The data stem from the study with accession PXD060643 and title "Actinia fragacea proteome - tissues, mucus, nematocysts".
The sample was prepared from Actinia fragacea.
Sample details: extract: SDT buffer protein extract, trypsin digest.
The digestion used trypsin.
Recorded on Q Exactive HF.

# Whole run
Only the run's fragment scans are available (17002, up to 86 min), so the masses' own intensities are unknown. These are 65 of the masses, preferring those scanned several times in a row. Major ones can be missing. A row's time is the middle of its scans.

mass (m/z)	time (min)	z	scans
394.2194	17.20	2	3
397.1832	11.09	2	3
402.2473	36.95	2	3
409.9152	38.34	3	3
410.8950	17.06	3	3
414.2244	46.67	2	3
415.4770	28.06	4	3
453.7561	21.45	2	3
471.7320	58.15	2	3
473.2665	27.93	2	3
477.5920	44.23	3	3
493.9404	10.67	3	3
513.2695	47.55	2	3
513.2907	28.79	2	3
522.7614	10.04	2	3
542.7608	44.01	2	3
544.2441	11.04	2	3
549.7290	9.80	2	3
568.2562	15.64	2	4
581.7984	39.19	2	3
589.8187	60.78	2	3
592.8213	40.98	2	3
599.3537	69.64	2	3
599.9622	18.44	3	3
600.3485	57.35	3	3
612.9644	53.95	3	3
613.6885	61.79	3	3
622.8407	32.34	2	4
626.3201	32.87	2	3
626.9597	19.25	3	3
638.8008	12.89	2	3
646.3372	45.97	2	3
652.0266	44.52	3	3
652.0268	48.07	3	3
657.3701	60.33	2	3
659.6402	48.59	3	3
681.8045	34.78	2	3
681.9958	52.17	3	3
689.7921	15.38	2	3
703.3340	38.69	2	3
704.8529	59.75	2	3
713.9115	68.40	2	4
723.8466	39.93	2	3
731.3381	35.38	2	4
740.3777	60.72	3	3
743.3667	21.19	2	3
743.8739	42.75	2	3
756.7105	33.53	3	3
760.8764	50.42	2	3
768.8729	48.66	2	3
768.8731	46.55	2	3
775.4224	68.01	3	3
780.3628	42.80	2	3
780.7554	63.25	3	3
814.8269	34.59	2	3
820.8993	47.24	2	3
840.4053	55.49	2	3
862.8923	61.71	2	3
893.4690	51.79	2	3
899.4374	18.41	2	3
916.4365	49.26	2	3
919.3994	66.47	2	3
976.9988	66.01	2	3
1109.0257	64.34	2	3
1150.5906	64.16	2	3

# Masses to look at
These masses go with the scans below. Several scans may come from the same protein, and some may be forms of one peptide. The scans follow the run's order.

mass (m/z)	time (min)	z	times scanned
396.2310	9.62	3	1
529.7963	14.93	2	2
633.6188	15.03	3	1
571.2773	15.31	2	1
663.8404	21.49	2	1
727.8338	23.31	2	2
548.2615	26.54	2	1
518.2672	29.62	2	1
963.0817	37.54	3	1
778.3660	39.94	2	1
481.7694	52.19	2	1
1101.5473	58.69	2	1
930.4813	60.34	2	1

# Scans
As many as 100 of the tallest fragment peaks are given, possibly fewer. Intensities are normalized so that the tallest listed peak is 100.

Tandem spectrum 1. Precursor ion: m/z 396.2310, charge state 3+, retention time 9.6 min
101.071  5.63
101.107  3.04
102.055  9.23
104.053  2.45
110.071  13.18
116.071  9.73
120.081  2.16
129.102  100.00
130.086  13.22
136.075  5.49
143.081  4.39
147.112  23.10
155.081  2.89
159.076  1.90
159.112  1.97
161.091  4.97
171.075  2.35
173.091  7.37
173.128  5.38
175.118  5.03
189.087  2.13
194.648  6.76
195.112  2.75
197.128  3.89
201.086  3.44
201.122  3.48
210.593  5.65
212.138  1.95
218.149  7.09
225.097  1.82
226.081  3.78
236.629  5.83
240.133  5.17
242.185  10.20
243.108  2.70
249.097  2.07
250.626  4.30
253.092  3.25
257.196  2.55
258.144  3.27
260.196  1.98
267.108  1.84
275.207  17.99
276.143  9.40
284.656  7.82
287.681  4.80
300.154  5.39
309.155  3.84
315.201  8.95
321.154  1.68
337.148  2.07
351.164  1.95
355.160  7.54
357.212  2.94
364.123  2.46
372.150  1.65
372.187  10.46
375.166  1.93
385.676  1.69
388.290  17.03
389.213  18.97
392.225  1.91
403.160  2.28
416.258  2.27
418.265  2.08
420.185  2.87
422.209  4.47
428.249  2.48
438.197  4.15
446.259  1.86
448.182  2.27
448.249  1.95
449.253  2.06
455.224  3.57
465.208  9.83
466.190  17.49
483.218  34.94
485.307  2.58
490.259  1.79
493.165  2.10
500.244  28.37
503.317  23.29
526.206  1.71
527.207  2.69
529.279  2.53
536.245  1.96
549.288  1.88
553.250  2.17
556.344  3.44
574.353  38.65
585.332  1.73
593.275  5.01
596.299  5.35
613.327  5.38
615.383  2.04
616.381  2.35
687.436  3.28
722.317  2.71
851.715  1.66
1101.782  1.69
Hits: {"KENQLADLKK": "99%"}
From: Tumor protein D54-like isoform X2 (LOC116290092, A0A6P8HK14, Actinia tenebrosa)
Assigned peaks: 147.112 (y1), 275.207 (y2), 388.290 (y3), 194.648 (y3^2), 503.317 (y4), 574.353 (y5), 287.681 (y5^2), 687.436 (y6), 258.144 (b2), 372.187 (b3), 500.244 (b4), 250.626 (b4^2), 613.327 (b5), 129.102 (y1-H2O), 130.086 (y1-NH3), 257.196 (y2-H2O), 485.307 (y4-H2O), 556.344 (y5-H2O), 240.133 (b2-H2O), 355.160 (b3-NH3), 483.218 (b4-NH3), 596.299 (b5-NH3), 101.107 (a1), 585.332 (a5), 300.154 (internal LAD), 357.212 (internal DLK), 372.150 (internal ENQ), 428.249 (internal ADLK), 101.071 (imm. Q), 102.055 (imm. E)

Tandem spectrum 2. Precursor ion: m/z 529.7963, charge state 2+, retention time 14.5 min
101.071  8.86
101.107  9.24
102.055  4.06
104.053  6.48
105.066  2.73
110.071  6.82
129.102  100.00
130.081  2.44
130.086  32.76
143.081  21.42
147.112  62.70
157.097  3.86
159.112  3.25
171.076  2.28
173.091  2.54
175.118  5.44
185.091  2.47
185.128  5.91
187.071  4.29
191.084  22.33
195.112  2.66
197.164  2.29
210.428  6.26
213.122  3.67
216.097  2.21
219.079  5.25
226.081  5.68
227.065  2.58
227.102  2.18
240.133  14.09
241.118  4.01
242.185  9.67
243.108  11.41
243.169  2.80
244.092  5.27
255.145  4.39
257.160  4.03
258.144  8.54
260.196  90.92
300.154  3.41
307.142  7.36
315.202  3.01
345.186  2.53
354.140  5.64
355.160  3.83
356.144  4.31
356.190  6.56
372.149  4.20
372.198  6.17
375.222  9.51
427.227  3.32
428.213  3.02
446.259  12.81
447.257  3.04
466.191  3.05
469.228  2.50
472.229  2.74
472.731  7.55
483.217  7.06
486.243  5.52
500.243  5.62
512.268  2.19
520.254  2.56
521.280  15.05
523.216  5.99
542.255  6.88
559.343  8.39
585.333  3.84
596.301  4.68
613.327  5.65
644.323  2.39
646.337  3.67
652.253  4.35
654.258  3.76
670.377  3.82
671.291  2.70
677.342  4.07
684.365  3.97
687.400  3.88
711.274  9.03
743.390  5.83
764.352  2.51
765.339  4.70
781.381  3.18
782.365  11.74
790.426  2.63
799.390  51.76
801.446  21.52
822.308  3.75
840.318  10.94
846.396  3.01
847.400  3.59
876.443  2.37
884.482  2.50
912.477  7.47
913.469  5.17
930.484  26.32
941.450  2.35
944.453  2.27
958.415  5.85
Against scan 1, the neutral mass is about 128.09 Da lighter. The peaks in common include scan 1's b2, b4, b5 and y1. Shifted by that mass: scan 1's y3 to 260.196 (y2 here), y4 to 375.222 (y3 here), y5 to 446.259 (y4 here), y6 to 559.343 (y5 here).
Hits: {"KENQLADLK": "99%"}
From: Tumor protein D54-like isoform X2 (LOC116290092, A0A6P8HK14, Actinia tenebrosa)
Assigned peaks: 147.112 (y1), 260.196 (y2), 375.222 (y3), 446.259 (y4), 559.343 (y5), 687.400 (y6), 801.446 (y7), 930.484 (y8), 258.144 (b2), 500.243 (b4), 613.327 (b5), 684.365 (b6), 799.390 (b7), 912.477 (b8), 129.102 (y1-H2O), 130.086 (y1-NH3), 242.185 (y2-H2O), 243.169 (y2-NH3), 670.377 (y6-NH3), 240.133 (b2-H2O), 241.118 (b2-NH3), 355.160 (b3-NH3), 483.217 (b4-NH3), 596.301 (b5-NH3), 781.381 (b7-H2O), 782.365 (b7-NH3), 101.107 (a1), 585.333 (a5), 884.482 (a8), 521.280 (precursor-NH3^2), 185.128 (internal LA), 187.071 (internal AD), 216.097 (internal EN-CO), 226.081 (internal EN-H2O), 243.108 (internal NQ), 244.092 (internal EN), 300.154 (internal LAD), 354.140 (internal ENQ-H2O), 356.190 (internal NQL), 372.149 (internal ENQ), 427.227 (internal NQLA), 428.213 (internal QLAD), 101.071 (imm. Q), 102.055 (imm. E)

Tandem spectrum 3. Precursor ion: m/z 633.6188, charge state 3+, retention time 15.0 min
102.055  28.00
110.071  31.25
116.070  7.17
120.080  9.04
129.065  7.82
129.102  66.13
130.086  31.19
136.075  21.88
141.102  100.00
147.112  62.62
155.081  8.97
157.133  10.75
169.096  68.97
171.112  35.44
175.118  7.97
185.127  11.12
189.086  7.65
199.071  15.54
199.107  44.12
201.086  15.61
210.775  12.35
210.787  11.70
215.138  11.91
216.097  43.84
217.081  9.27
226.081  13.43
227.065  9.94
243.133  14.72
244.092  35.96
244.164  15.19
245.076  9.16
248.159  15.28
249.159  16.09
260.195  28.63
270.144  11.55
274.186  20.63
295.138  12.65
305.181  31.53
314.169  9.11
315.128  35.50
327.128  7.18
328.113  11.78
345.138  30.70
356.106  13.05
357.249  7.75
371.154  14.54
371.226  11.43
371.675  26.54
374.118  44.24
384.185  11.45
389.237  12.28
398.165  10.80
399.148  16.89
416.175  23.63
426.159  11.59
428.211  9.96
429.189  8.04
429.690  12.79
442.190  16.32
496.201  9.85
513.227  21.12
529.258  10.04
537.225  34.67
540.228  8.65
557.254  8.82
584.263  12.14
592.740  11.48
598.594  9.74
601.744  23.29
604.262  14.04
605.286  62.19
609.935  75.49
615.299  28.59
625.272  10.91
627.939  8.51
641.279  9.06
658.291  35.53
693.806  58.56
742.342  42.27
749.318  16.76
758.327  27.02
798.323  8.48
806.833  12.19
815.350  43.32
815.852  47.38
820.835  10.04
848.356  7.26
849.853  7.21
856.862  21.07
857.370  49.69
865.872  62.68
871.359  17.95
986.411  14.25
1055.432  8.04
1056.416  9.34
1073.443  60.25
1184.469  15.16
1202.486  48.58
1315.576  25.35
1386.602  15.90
Hits: {"APTNEALESEDHGNEGTK": "99%"}
From: CSC1-like protein ERD4 (LOC116293718, A0A6P8HWT3, Actinia tenebrosa)
Assigned peaks: 147.112 (y1), 248.159 (y2), 305.181 (y3), 605.286 (y6), 742.342 (y7), 371.675 (y7^2), 857.370 (y8), 429.189 (y8^2), 986.411 (y9), 1073.443 (y10), 537.225 (y10^2), 1202.486 (y11), 601.744 (y11^2), 1315.576 (y12), 658.291 (y12^2), 1386.602 (y13), 693.806 (y13^2), 758.327 (y14^2), 815.350 (y15^2), 865.872 (y16^2), 609.935 (y17^3), 169.096 (b2), 270.144 (b3), 384.185 (b4), 513.227 (b5), 584.263 (b6), 129.102 (y1-H2O), 130.086 (y1-NH3), 116.070 (y2-NH3^2), 1055.432 (y10-H2O), 1056.416 (y10-NH3), 1184.469 (y11-H2O), 592.740 (y11-H2O^2), 749.318 (y14-H2O^2), 806.833 (y15-NH3^2), 856.862 (y16-H2O^2), 496.201 (b5-NH3), 141.102 (a2), 627.939 (precursor-NH3^3), 157.133 (internal AL-CO), 171.112 (internal PT-CO), 185.127 (internal AL), 189.086 (internal ES-CO), 199.071 (internal ES-H2O), 199.107 (internal PT), 201.086 (internal EA), 215.138 (internal LE-CO), 216.097 (internal TN), 217.081 (internal ES), 226.081 (internal NE-H2O), 227.065 (internal ED-H2O), 243.133 (internal LE), 244.092 (internal NE), 245.076 (internal ED), 314.169 (internal EAL), 315.128 (internal NEA), 327.128 (internal TNE-H2O), 345.138 (internal TNE), 416.175 (internal TNEA), 428.211 (internal NEAL), 442.190 (internal PTNE), 102.055 (imm. E), 110.071 (imm. H), 815.852 (y15^2 iso1)

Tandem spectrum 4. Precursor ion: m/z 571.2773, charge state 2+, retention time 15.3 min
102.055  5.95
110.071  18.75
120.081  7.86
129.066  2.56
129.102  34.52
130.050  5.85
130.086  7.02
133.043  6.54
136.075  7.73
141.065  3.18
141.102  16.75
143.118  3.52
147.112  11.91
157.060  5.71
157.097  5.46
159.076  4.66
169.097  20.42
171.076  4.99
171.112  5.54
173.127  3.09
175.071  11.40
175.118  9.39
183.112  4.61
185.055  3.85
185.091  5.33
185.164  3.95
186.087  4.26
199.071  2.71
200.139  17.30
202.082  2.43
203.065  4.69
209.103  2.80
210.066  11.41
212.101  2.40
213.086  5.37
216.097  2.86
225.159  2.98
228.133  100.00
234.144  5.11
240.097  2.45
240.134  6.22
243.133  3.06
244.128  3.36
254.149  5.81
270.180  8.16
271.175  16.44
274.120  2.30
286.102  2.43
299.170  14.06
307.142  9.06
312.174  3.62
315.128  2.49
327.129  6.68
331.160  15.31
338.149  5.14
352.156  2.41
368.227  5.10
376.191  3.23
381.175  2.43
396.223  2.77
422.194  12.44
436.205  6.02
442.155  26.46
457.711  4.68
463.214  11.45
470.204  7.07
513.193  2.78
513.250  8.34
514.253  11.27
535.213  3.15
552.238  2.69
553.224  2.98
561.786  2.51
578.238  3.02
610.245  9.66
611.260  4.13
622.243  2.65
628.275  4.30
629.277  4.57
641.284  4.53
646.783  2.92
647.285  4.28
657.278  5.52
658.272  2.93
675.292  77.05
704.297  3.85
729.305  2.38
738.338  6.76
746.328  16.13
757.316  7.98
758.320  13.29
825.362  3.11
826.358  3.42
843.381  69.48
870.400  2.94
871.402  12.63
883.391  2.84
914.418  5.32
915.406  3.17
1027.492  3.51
Hits: {"GGLAPAPDNDKS": "99%"}
From: Tumor protein D54-like isoform X2 (LOC116290092, A0A6P8HK14, Actinia tenebrosa)
Assigned peaks: 234.144 (y2), 463.214 (y4), 578.238 (y5), 675.292 (y6), 338.149 (y6^2), 746.328 (y7), 843.381 (y8), 422.194 (y8^2), 914.418 (y9), 457.711 (y9^2), 1027.492 (y10), 514.253 (y10^2), 228.133 (b3), 299.170 (b4), 396.223 (b5), 331.160 (y3-H2O), 657.278 (y6-H2O), 729.305 (y7-NH3), 825.362 (y8-H2O), 826.358 (y8-NH3), 200.139 (a3), 271.175 (a4), 368.227 (a5), 141.102 (internal AP-CO), 143.118 (internal GL-CO), 169.097 (internal AP), 171.112 (internal GL), 185.091 (internal PD-CO), 213.086 (internal PD), 240.134 (internal APA), 244.128 (internal DK), 327.129 (internal PDN), 381.175 (internal PAPD), 442.155 (internal PDND), 610.245 (internal PAPDND)

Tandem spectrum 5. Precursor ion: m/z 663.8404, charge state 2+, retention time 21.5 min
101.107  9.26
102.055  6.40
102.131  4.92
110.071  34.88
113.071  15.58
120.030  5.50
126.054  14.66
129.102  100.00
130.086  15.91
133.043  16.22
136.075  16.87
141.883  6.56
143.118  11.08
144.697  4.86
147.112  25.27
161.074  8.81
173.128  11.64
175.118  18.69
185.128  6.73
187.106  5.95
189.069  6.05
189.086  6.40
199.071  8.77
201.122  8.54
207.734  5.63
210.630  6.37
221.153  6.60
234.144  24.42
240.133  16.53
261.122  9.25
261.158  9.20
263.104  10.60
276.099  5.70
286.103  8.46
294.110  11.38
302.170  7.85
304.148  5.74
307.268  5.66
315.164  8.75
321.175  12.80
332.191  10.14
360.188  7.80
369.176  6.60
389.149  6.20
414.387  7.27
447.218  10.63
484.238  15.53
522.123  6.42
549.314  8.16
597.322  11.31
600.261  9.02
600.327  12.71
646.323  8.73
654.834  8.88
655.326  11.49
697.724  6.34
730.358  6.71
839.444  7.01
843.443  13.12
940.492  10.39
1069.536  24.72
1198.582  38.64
Hits: {"KEETELLYSSK": "99%"}
From: Lamin-A-like isoform X2 (LOC116306100, A0A6P8IXY5, Actinia tenebrosa)
Assigned peaks: 147.112 (y1), 234.144 (y2), 321.175 (y3), 484.238 (y4), 597.322 (y5), 839.444 (y7), 940.492 (y8), 1069.536 (y9), 1198.582 (y10), 730.358 (b6), 843.443 (b7), 129.102 (y1-H2O), 130.086 (y1-NH3), 304.148 (y3-NH3), 240.133 (b2-H2O), 369.176 (b3-H2O), 101.107 (a1), 654.834 (precursor-H2O^2), 655.326 (precursor-NH3^2), 102.055 (imm. E), 136.075 (imm. Y)

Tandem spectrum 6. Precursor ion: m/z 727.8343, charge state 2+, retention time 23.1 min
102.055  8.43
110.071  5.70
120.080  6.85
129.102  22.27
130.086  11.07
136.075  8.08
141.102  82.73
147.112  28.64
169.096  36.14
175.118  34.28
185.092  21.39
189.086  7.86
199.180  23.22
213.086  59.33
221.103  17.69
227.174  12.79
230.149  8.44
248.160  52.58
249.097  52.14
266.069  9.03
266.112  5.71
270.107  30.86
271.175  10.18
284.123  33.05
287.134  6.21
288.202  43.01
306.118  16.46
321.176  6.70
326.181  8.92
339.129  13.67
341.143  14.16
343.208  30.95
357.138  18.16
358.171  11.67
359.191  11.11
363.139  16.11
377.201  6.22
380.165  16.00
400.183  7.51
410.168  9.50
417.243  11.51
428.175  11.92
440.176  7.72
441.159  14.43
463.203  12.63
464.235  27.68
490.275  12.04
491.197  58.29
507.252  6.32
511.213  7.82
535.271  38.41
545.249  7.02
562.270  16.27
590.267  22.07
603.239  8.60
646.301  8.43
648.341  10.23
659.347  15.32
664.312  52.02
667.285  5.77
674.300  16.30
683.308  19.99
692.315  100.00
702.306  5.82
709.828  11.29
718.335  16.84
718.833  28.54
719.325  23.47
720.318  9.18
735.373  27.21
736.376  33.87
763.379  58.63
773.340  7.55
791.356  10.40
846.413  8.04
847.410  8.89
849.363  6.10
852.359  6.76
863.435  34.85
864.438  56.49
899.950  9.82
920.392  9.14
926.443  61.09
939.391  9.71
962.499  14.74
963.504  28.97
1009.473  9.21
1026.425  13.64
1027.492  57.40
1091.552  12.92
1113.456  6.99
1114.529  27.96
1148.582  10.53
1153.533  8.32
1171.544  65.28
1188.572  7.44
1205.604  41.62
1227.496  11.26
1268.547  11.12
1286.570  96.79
Hits: {"APDGSTYVEASETK": "99%"}
From: Myotrophin-like (LOC116286781, A0A6P8GY91, Actinia tenebrosa)
Assigned peaks: 147.112 (y1), 248.160 (y2), 377.201 (y3), 464.235 (y4), 535.271 (y5), 664.312 (y6), 763.379 (y7), 926.443 (y8), 1027.492 (y9), 1114.529 (y10), 1171.544 (y11), 1286.570 (y12), 692.315 (y13^2), 169.096 (b2), 284.123 (b3), 341.143 (b4), 428.175 (b5), 791.356 (b8), 920.392 (b9), 129.102 (y1-H2O), 130.086 (y1-NH3), 230.149 (y2-H2O), 359.191 (y3-H2O), 646.301 (y6-H2O), 1009.473 (y9-H2O), 1153.533 (y11-H2O), 683.308 (y13-H2O^2), 266.112 (b3-H2O), 410.168 (b5-H2O), 511.213 (b6-H2O), 773.340 (b8-H2O), 141.102 (a2), 400.183 (a5), 718.833 (precursor-H2O^2), 719.325 (precursor-NH3^2), 185.092 (internal PD-CO), 189.086 (internal ST), 213.086 (internal PD), 270.107 (internal PDG), 357.138 (internal PDGS), 102.055 (imm. E), 136.075 (imm. Y)

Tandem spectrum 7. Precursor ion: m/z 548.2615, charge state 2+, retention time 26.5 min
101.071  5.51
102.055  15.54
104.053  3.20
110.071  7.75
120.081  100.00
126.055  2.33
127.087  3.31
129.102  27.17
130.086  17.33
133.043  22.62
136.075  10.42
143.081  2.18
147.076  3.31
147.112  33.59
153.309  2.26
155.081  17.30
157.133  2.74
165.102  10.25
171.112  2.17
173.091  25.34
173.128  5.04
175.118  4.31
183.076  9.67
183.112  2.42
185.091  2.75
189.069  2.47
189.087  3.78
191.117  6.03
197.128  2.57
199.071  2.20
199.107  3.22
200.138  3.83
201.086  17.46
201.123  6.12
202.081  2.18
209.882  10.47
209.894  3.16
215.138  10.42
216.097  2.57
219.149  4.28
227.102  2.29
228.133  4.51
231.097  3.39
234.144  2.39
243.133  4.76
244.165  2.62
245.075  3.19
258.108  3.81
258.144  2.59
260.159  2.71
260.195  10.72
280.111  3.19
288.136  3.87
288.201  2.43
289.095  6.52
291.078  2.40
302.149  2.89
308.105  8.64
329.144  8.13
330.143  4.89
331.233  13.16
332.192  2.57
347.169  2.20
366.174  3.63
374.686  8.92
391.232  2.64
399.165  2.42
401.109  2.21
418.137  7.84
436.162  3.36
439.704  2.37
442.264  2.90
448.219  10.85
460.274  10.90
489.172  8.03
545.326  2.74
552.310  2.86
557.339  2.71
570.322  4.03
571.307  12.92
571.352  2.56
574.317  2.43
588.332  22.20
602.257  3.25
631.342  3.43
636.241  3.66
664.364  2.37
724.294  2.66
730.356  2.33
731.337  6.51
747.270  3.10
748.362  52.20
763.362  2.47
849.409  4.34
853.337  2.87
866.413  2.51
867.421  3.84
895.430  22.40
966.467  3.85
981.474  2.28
Hits: {"EAFC[+57.0215]QEALK": "99%"}
From: ADP-ribosyl cyclase/cyclic ADP-ribose hydrolase-like (LOC116291709, A0A6P8HQ28, Actinia tenebrosa)
Assigned peaks: 147.112 (y1), 260.195 (y2), 331.233 (y3), 460.274 (y4), 588.332 (y5), 748.362 (y6), 374.686 (y6^2), 895.430 (y7), 448.219 (y7^2), 966.467 (y8), 201.086 (b2), 636.241 (b5), 129.102 (y1-H2O), 130.086 (y1-NH3), 442.264 (y4-H2O), 570.322 (y5-H2O), 571.307 (y5-NH3), 730.356 (y6-H2O), 731.337 (y6-NH3), 366.174 (y6-NH3^2), 439.704 (y7-NH3^2), 183.076 (b2-H2O), 330.143 (b3-H2O), 747.270 (b6-H2O), 102.055 (a1), 173.091 (a2), 258.108 (internal QE), 280.111 (internal FC[+57.0215]-CO), 289.095 (internal C[+57.0215]Q), 308.105 (internal FC[+57.0215]), 329.144 (internal QEA), 418.137 (internal C[+57.0215]QE), 436.162 (internal FC[+57.0215]Q), 489.172 (internal C[+57.0215]QEA), 101.071 (imm. Q), 120.081 (imm. F), 133.043 (imm. C(cam))

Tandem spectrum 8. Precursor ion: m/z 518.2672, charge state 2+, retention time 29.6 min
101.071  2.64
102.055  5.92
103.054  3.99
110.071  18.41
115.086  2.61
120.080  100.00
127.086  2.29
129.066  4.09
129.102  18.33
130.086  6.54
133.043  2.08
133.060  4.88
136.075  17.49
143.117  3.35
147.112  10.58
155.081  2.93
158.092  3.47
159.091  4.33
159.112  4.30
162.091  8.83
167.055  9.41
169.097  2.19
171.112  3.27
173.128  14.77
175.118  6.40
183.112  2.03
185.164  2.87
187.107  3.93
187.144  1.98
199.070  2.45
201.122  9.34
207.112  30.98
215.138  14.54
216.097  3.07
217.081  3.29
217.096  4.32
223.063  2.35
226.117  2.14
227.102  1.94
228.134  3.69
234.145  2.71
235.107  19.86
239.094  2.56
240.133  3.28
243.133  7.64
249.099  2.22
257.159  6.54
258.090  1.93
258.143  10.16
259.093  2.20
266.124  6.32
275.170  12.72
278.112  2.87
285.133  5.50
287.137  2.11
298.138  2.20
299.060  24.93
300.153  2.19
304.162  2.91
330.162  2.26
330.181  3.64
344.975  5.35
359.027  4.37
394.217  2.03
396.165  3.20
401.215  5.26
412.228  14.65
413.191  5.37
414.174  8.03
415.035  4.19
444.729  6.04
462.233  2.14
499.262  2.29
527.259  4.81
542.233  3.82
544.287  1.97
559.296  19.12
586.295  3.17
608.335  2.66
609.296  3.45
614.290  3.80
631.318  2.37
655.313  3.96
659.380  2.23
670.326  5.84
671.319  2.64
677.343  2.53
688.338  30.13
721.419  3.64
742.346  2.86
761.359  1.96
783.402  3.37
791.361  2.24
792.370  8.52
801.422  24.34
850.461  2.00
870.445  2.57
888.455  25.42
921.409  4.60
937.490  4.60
Hits: {"FSIEFHQK": "99%"}
From: Fascin (LOC116297236, A0A6P8I187, Actinia tenebrosa)
Assigned peaks: 147.112 (y1), 275.170 (y2), 412.228 (y3), 559.296 (y4), 688.338 (y5), 801.422 (y6), 401.215 (y6^2), 888.455 (y7), 444.729 (y7^2), 235.107 (b2), 761.359 (b6), 129.102 (y1-H2O), 130.086 (y1-NH3), 257.159 (y2-H2O), 258.143 (y2-NH3), 394.217 (y3-H2O), 670.326 (y5-H2O), 870.445 (y7-H2O), 217.096 (b2-H2O), 330.181 (b3-H2O), 207.112 (a2), 173.128 (internal SI-CO), 183.112 (internal SI-H2O), 201.122 (internal SI), 215.138 (internal IE-CO), 243.133 (internal IE), 266.124 (internal HQ), 285.133 (internal FH), 330.162 (internal SIE), 396.165 (internal EFH-H2O), 413.191 (internal FHQ), 414.174 (internal EFH), 527.259 (internal IEFH), 542.233 (internal EFHQ), 101.071 (imm. Q), 102.055 (imm. E), 110.071 (imm. H), 120.080 (imm. F)

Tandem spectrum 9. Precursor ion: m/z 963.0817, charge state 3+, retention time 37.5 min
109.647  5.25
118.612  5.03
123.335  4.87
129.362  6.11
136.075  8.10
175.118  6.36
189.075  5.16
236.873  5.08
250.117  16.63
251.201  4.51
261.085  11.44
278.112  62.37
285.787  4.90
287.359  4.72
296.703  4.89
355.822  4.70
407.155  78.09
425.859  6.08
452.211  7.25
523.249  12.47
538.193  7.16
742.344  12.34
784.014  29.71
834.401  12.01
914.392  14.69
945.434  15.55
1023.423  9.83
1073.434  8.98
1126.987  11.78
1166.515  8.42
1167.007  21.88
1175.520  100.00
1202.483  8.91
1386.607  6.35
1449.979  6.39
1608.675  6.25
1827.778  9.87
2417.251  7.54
Against scan 3, the neutral mass is about 988.39 Da heavier. The peaks in common include that scan's y7, y10, y11 and y13.
Hits: {"NYEMPPEQAPTNEALESEDHGNEGTK": "90%"}
From: CSC1-like protein ERD4 (LOC116293718, A0A6P8HWT3, Actinia tenebrosa)
Assigned peaks: 742.344 (y7), 1073.434 (y10), 1202.483 (y11), 1386.607 (y13), 1827.778 (y17), 914.392 (y17^2), 1126.987 (y21^2), 1175.520 (y22^2), 278.112 (b2), 407.155 (b3), 538.193 (b4), 1166.515 (y22-H2O^2), 1167.007 (y22-NH3^2), 261.085 (b2-NH3), 250.117 (a2), 452.211 (internal PPEQ), 523.249 (internal PPEQA), 136.075 (imm. Y)

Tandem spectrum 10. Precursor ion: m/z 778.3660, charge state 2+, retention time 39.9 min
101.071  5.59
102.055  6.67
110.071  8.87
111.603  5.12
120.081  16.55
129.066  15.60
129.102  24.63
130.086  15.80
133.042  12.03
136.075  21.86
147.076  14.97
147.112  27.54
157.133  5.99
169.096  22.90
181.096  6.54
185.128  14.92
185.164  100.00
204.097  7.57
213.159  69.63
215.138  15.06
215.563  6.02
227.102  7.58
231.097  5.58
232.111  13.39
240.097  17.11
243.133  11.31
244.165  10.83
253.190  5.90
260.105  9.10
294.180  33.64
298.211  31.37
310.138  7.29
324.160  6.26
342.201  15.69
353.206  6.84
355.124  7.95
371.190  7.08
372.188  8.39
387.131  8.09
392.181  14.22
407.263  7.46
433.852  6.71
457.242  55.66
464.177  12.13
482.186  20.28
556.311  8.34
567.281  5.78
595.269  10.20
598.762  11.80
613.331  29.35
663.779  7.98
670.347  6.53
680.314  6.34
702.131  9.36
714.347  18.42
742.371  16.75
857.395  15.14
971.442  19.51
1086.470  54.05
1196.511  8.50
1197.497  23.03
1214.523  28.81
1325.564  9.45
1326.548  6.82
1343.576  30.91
Hits: {"VLEQDNDEGVYFK": "99%"}
From: Fascin (LOC116297236, A0A6P8I187, Actinia tenebrosa)
Assigned peaks: 147.112 (y1), 294.180 (y2), 457.242 (y3), 556.311 (y4), 613.331 (y5), 742.371 (y6), 857.395 (y7), 971.442 (y8), 1086.470 (y9), 1214.523 (y10), 1343.576 (y11), 213.159 (b2), 342.201 (b3), 129.102 (y1-H2O), 130.086 (y1-NH3), 1196.511 (y10-H2O), 1197.497 (y10-NH3), 598.762 (y10-H2O^2), 1325.564 (y11-H2O), 1326.548 (y11-NH3), 663.779 (y11-NH3^2), 185.164 (a2), 215.138 (internal LE-CO), 243.133 (internal LE), 371.190 (internal LEQ), 101.071 (imm. Q), 102.055 (imm. E), 120.081 (imm. F), 136.075 (imm. Y)

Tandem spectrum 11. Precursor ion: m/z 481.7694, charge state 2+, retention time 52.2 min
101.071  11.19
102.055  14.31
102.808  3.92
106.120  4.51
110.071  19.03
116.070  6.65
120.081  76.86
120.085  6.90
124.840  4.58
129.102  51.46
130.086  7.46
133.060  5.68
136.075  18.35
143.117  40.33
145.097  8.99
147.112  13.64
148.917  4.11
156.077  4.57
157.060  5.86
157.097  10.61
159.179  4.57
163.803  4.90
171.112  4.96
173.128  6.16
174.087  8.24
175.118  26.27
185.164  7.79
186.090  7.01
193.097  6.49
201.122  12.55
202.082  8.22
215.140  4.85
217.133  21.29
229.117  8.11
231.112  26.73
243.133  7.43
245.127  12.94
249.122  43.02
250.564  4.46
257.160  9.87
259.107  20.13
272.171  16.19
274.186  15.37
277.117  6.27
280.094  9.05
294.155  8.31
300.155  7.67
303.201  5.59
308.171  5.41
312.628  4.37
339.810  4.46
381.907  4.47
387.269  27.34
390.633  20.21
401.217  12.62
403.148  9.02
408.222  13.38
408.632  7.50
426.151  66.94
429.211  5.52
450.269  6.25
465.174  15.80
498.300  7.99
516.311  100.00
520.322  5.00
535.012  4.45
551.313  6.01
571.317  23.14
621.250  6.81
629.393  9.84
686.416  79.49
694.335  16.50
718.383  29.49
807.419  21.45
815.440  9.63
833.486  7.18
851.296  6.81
Hits: {"EFGIELVR": "99%"}
From: Protein/nucleic acid deglycase DJ-1-like (LOC116308103, A0A6P8J3W3, Actinia tenebrosa)
Assigned peaks: 175.118 (y1), 274.186 (y2), 387.269 (y3), 516.311 (y4), 629.393 (y5), 686.416 (y6), 833.486 (y7), 277.117 (b2), 257.160 (y2-NH3), 498.300 (y4-H2O), 259.107 (b2-H2O), 429.211 (b4-H2O), 102.055 (a1), 249.122 (a2), 300.155 (internal GIE), 120.081 (imm. F)

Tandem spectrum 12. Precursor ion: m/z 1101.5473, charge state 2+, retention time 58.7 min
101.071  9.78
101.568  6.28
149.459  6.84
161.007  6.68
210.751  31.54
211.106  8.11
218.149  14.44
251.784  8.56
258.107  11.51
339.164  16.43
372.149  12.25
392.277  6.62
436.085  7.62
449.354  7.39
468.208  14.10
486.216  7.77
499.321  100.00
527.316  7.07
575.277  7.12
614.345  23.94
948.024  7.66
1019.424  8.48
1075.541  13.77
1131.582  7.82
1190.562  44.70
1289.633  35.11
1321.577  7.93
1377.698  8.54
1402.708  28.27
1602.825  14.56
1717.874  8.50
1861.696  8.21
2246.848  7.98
Hits: {"EVQENSLLVDC[+57.0215]STIDPAIAK": "90%"}
From: 3-hydroxyisobutyrate dehydrogenase (LOC116288581, A0A6P8H7F7, Actinia tenebrosa)
Assigned peaks: 218.149 (y2), 499.321 (y5), 614.345 (y6), 1075.541 (y10), 1190.562 (y11), 1289.633 (y12), 1402.708 (y13), 1602.825 (y15), 486.216 (b4), 211.106 (b2-H2O), 339.164 (b3-H2O), 468.208 (b4-H2O), 258.107 (internal QE), 372.149 (internal QEN), 101.071 (imm. Q)

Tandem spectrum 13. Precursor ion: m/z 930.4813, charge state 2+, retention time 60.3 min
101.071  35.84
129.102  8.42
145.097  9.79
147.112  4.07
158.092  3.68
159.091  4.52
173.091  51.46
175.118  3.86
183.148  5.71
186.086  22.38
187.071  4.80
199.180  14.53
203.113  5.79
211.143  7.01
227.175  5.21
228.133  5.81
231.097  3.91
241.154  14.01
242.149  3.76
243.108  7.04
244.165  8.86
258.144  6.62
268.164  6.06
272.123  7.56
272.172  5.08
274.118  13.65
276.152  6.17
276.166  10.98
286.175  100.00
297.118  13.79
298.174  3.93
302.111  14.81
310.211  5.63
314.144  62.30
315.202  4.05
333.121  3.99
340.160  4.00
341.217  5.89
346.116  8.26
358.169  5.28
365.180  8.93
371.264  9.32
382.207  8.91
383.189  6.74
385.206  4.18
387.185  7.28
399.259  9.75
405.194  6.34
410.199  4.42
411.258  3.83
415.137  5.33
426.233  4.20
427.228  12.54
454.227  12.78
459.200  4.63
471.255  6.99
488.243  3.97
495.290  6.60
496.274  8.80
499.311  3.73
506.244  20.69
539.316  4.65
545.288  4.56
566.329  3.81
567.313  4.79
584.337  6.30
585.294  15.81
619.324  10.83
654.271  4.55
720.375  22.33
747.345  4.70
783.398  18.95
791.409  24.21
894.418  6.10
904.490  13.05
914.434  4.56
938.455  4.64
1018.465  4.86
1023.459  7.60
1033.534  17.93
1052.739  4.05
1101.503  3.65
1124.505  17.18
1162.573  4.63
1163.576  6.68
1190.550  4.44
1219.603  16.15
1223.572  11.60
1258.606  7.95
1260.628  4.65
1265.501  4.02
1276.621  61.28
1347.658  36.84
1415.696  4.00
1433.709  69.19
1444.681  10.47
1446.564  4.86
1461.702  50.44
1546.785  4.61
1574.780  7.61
Hits: {"TALINAGGEELATLTEEK": "99%"}
From: Lamin-A-like isoform X2 (LOC116306100, A0A6P8IXY5, Actinia tenebrosa)
Assigned peaks: 147.112 (y1), 276.152 (y2), 405.194 (y3), 506.244 (y4), 619.324 (y5), 720.375 (y6), 791.409 (y7), 904.490 (y8), 1033.534 (y9), 1162.573 (y10), 1219.603 (y11), 1276.621 (y12), 1347.658 (y13), 1461.702 (y14), 1574.780 (y15), 173.091 (b2), 286.175 (b3), 399.259 (b4), 584.337 (b6), 129.102 (y1-H2O), 258.144 (y2-H2O), 387.185 (y3-H2O), 1258.606 (y12-H2O), 1444.681 (y14-NH3), 268.164 (b3-H2O), 495.290 (b5-H2O), 496.274 (b5-NH3), 566.329 (b6-H2O), 567.313 (b6-NH3), 938.455 (b10-H2O), 145.097 (a2), 371.264 (a4), 187.071 (internal GE), 199.180 (internal LI-CO), 227.175 (internal LI), 228.133 (internal IN), 231.097 (internal TE), 243.108 (internal NAG), 341.217 (internal LIN)
Probable second peptide in the scan: ANQLPLVTEFSDETAPK [z=2] - 186.086 (b2), 244.165 (y2), 314.144 (b3), 315.202 (y3), 427.228 (b4), 545.288 (y5), 747.345 (y7), 894.418 (y8), 1023.459 (y9), 1124.505 (y10), 1223.572 (y11), 1433.709 (y13), 1546.785 (y14)

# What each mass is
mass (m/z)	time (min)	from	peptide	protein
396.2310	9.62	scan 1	KENQLADLKK	Tumor protein D54-like isoform X2 (A0A6P8HK14)
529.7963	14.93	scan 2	KENQLADLK	Tumor protein D54-like isoform X2 (A0A6P8HK14)
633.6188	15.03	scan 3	APTNEALESEDHGNEGTK	CSC1-like protein ERD4 (A0A6P8HWT3)
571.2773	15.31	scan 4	GGLAPAPDNDKS	Tumor protein D54-like isoform X2 (A0A6P8HK14)
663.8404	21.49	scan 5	KEETELLYSSK	Lamin-A-like isoform X2 (A0A6P8IXY5)
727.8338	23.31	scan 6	APDGSTYVEASETK	Myotrophin-like (A0A6P8GY91)
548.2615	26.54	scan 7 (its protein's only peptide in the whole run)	EAFC[+57.0215]QEALK	ADP-ribosyl cyclase/cyclic ADP-ribose hydrolase-like (A0A6P8HQ28) (rests on one peptide)
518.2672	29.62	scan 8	FSIEFHQK	Fascin (A0A6P8I187)
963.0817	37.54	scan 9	NYEMPPEQAPTNEALESEDHGNEGTK	CSC1-like protein ERD4 (A0A6P8HWT3)
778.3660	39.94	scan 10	VLEQDNDEGVYFK	Fascin (A0A6P8I187)
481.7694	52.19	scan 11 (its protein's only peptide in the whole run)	EFGIELVR	Protein/nucleic acid deglycase DJ-1-like (A0A6P8J3W3) (rests on one peptide)
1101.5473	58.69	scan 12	EVQENSLLVDC[+57.0215]STIDPAIAK	3-hydroxyisobutyrate dehydrogenase (A0A6P8H7F7)
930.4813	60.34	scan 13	TALINAGGEELATLTEEK	Lamin-A-like isoform X2 (A0A6P8IXY5)

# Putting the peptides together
- Scans 1, 2 and 4: 3 peptides of Tumor protein D54-like isoform X2 (LOC116290092, A0A6P8HK14, Actinia tenebrosa). These scans cover residues 65-74 and 198-209 of its 209 residues.
- Scans 3 and 9: 2 peptides of CSC1-like protein ERD4 (LOC116293718, A0A6P8HWT3, Actinia tenebrosa). These scans cover residues 686-711 of its 729 residues.
- Scans 5 and 13: 2 peptides of Lamin-A-like isoform X2 (LOC116306100, A0A6P8IXY5, Actinia tenebrosa). These scans cover residues 268-278 and 528-545 of its 573 residues.
- Scans 8 and 10: 2 peptides of Fascin (LOC116297236, A0A6P8I187, Actinia tenebrosa). These scans cover residues 42-54 and 199-206 of its 479 residues.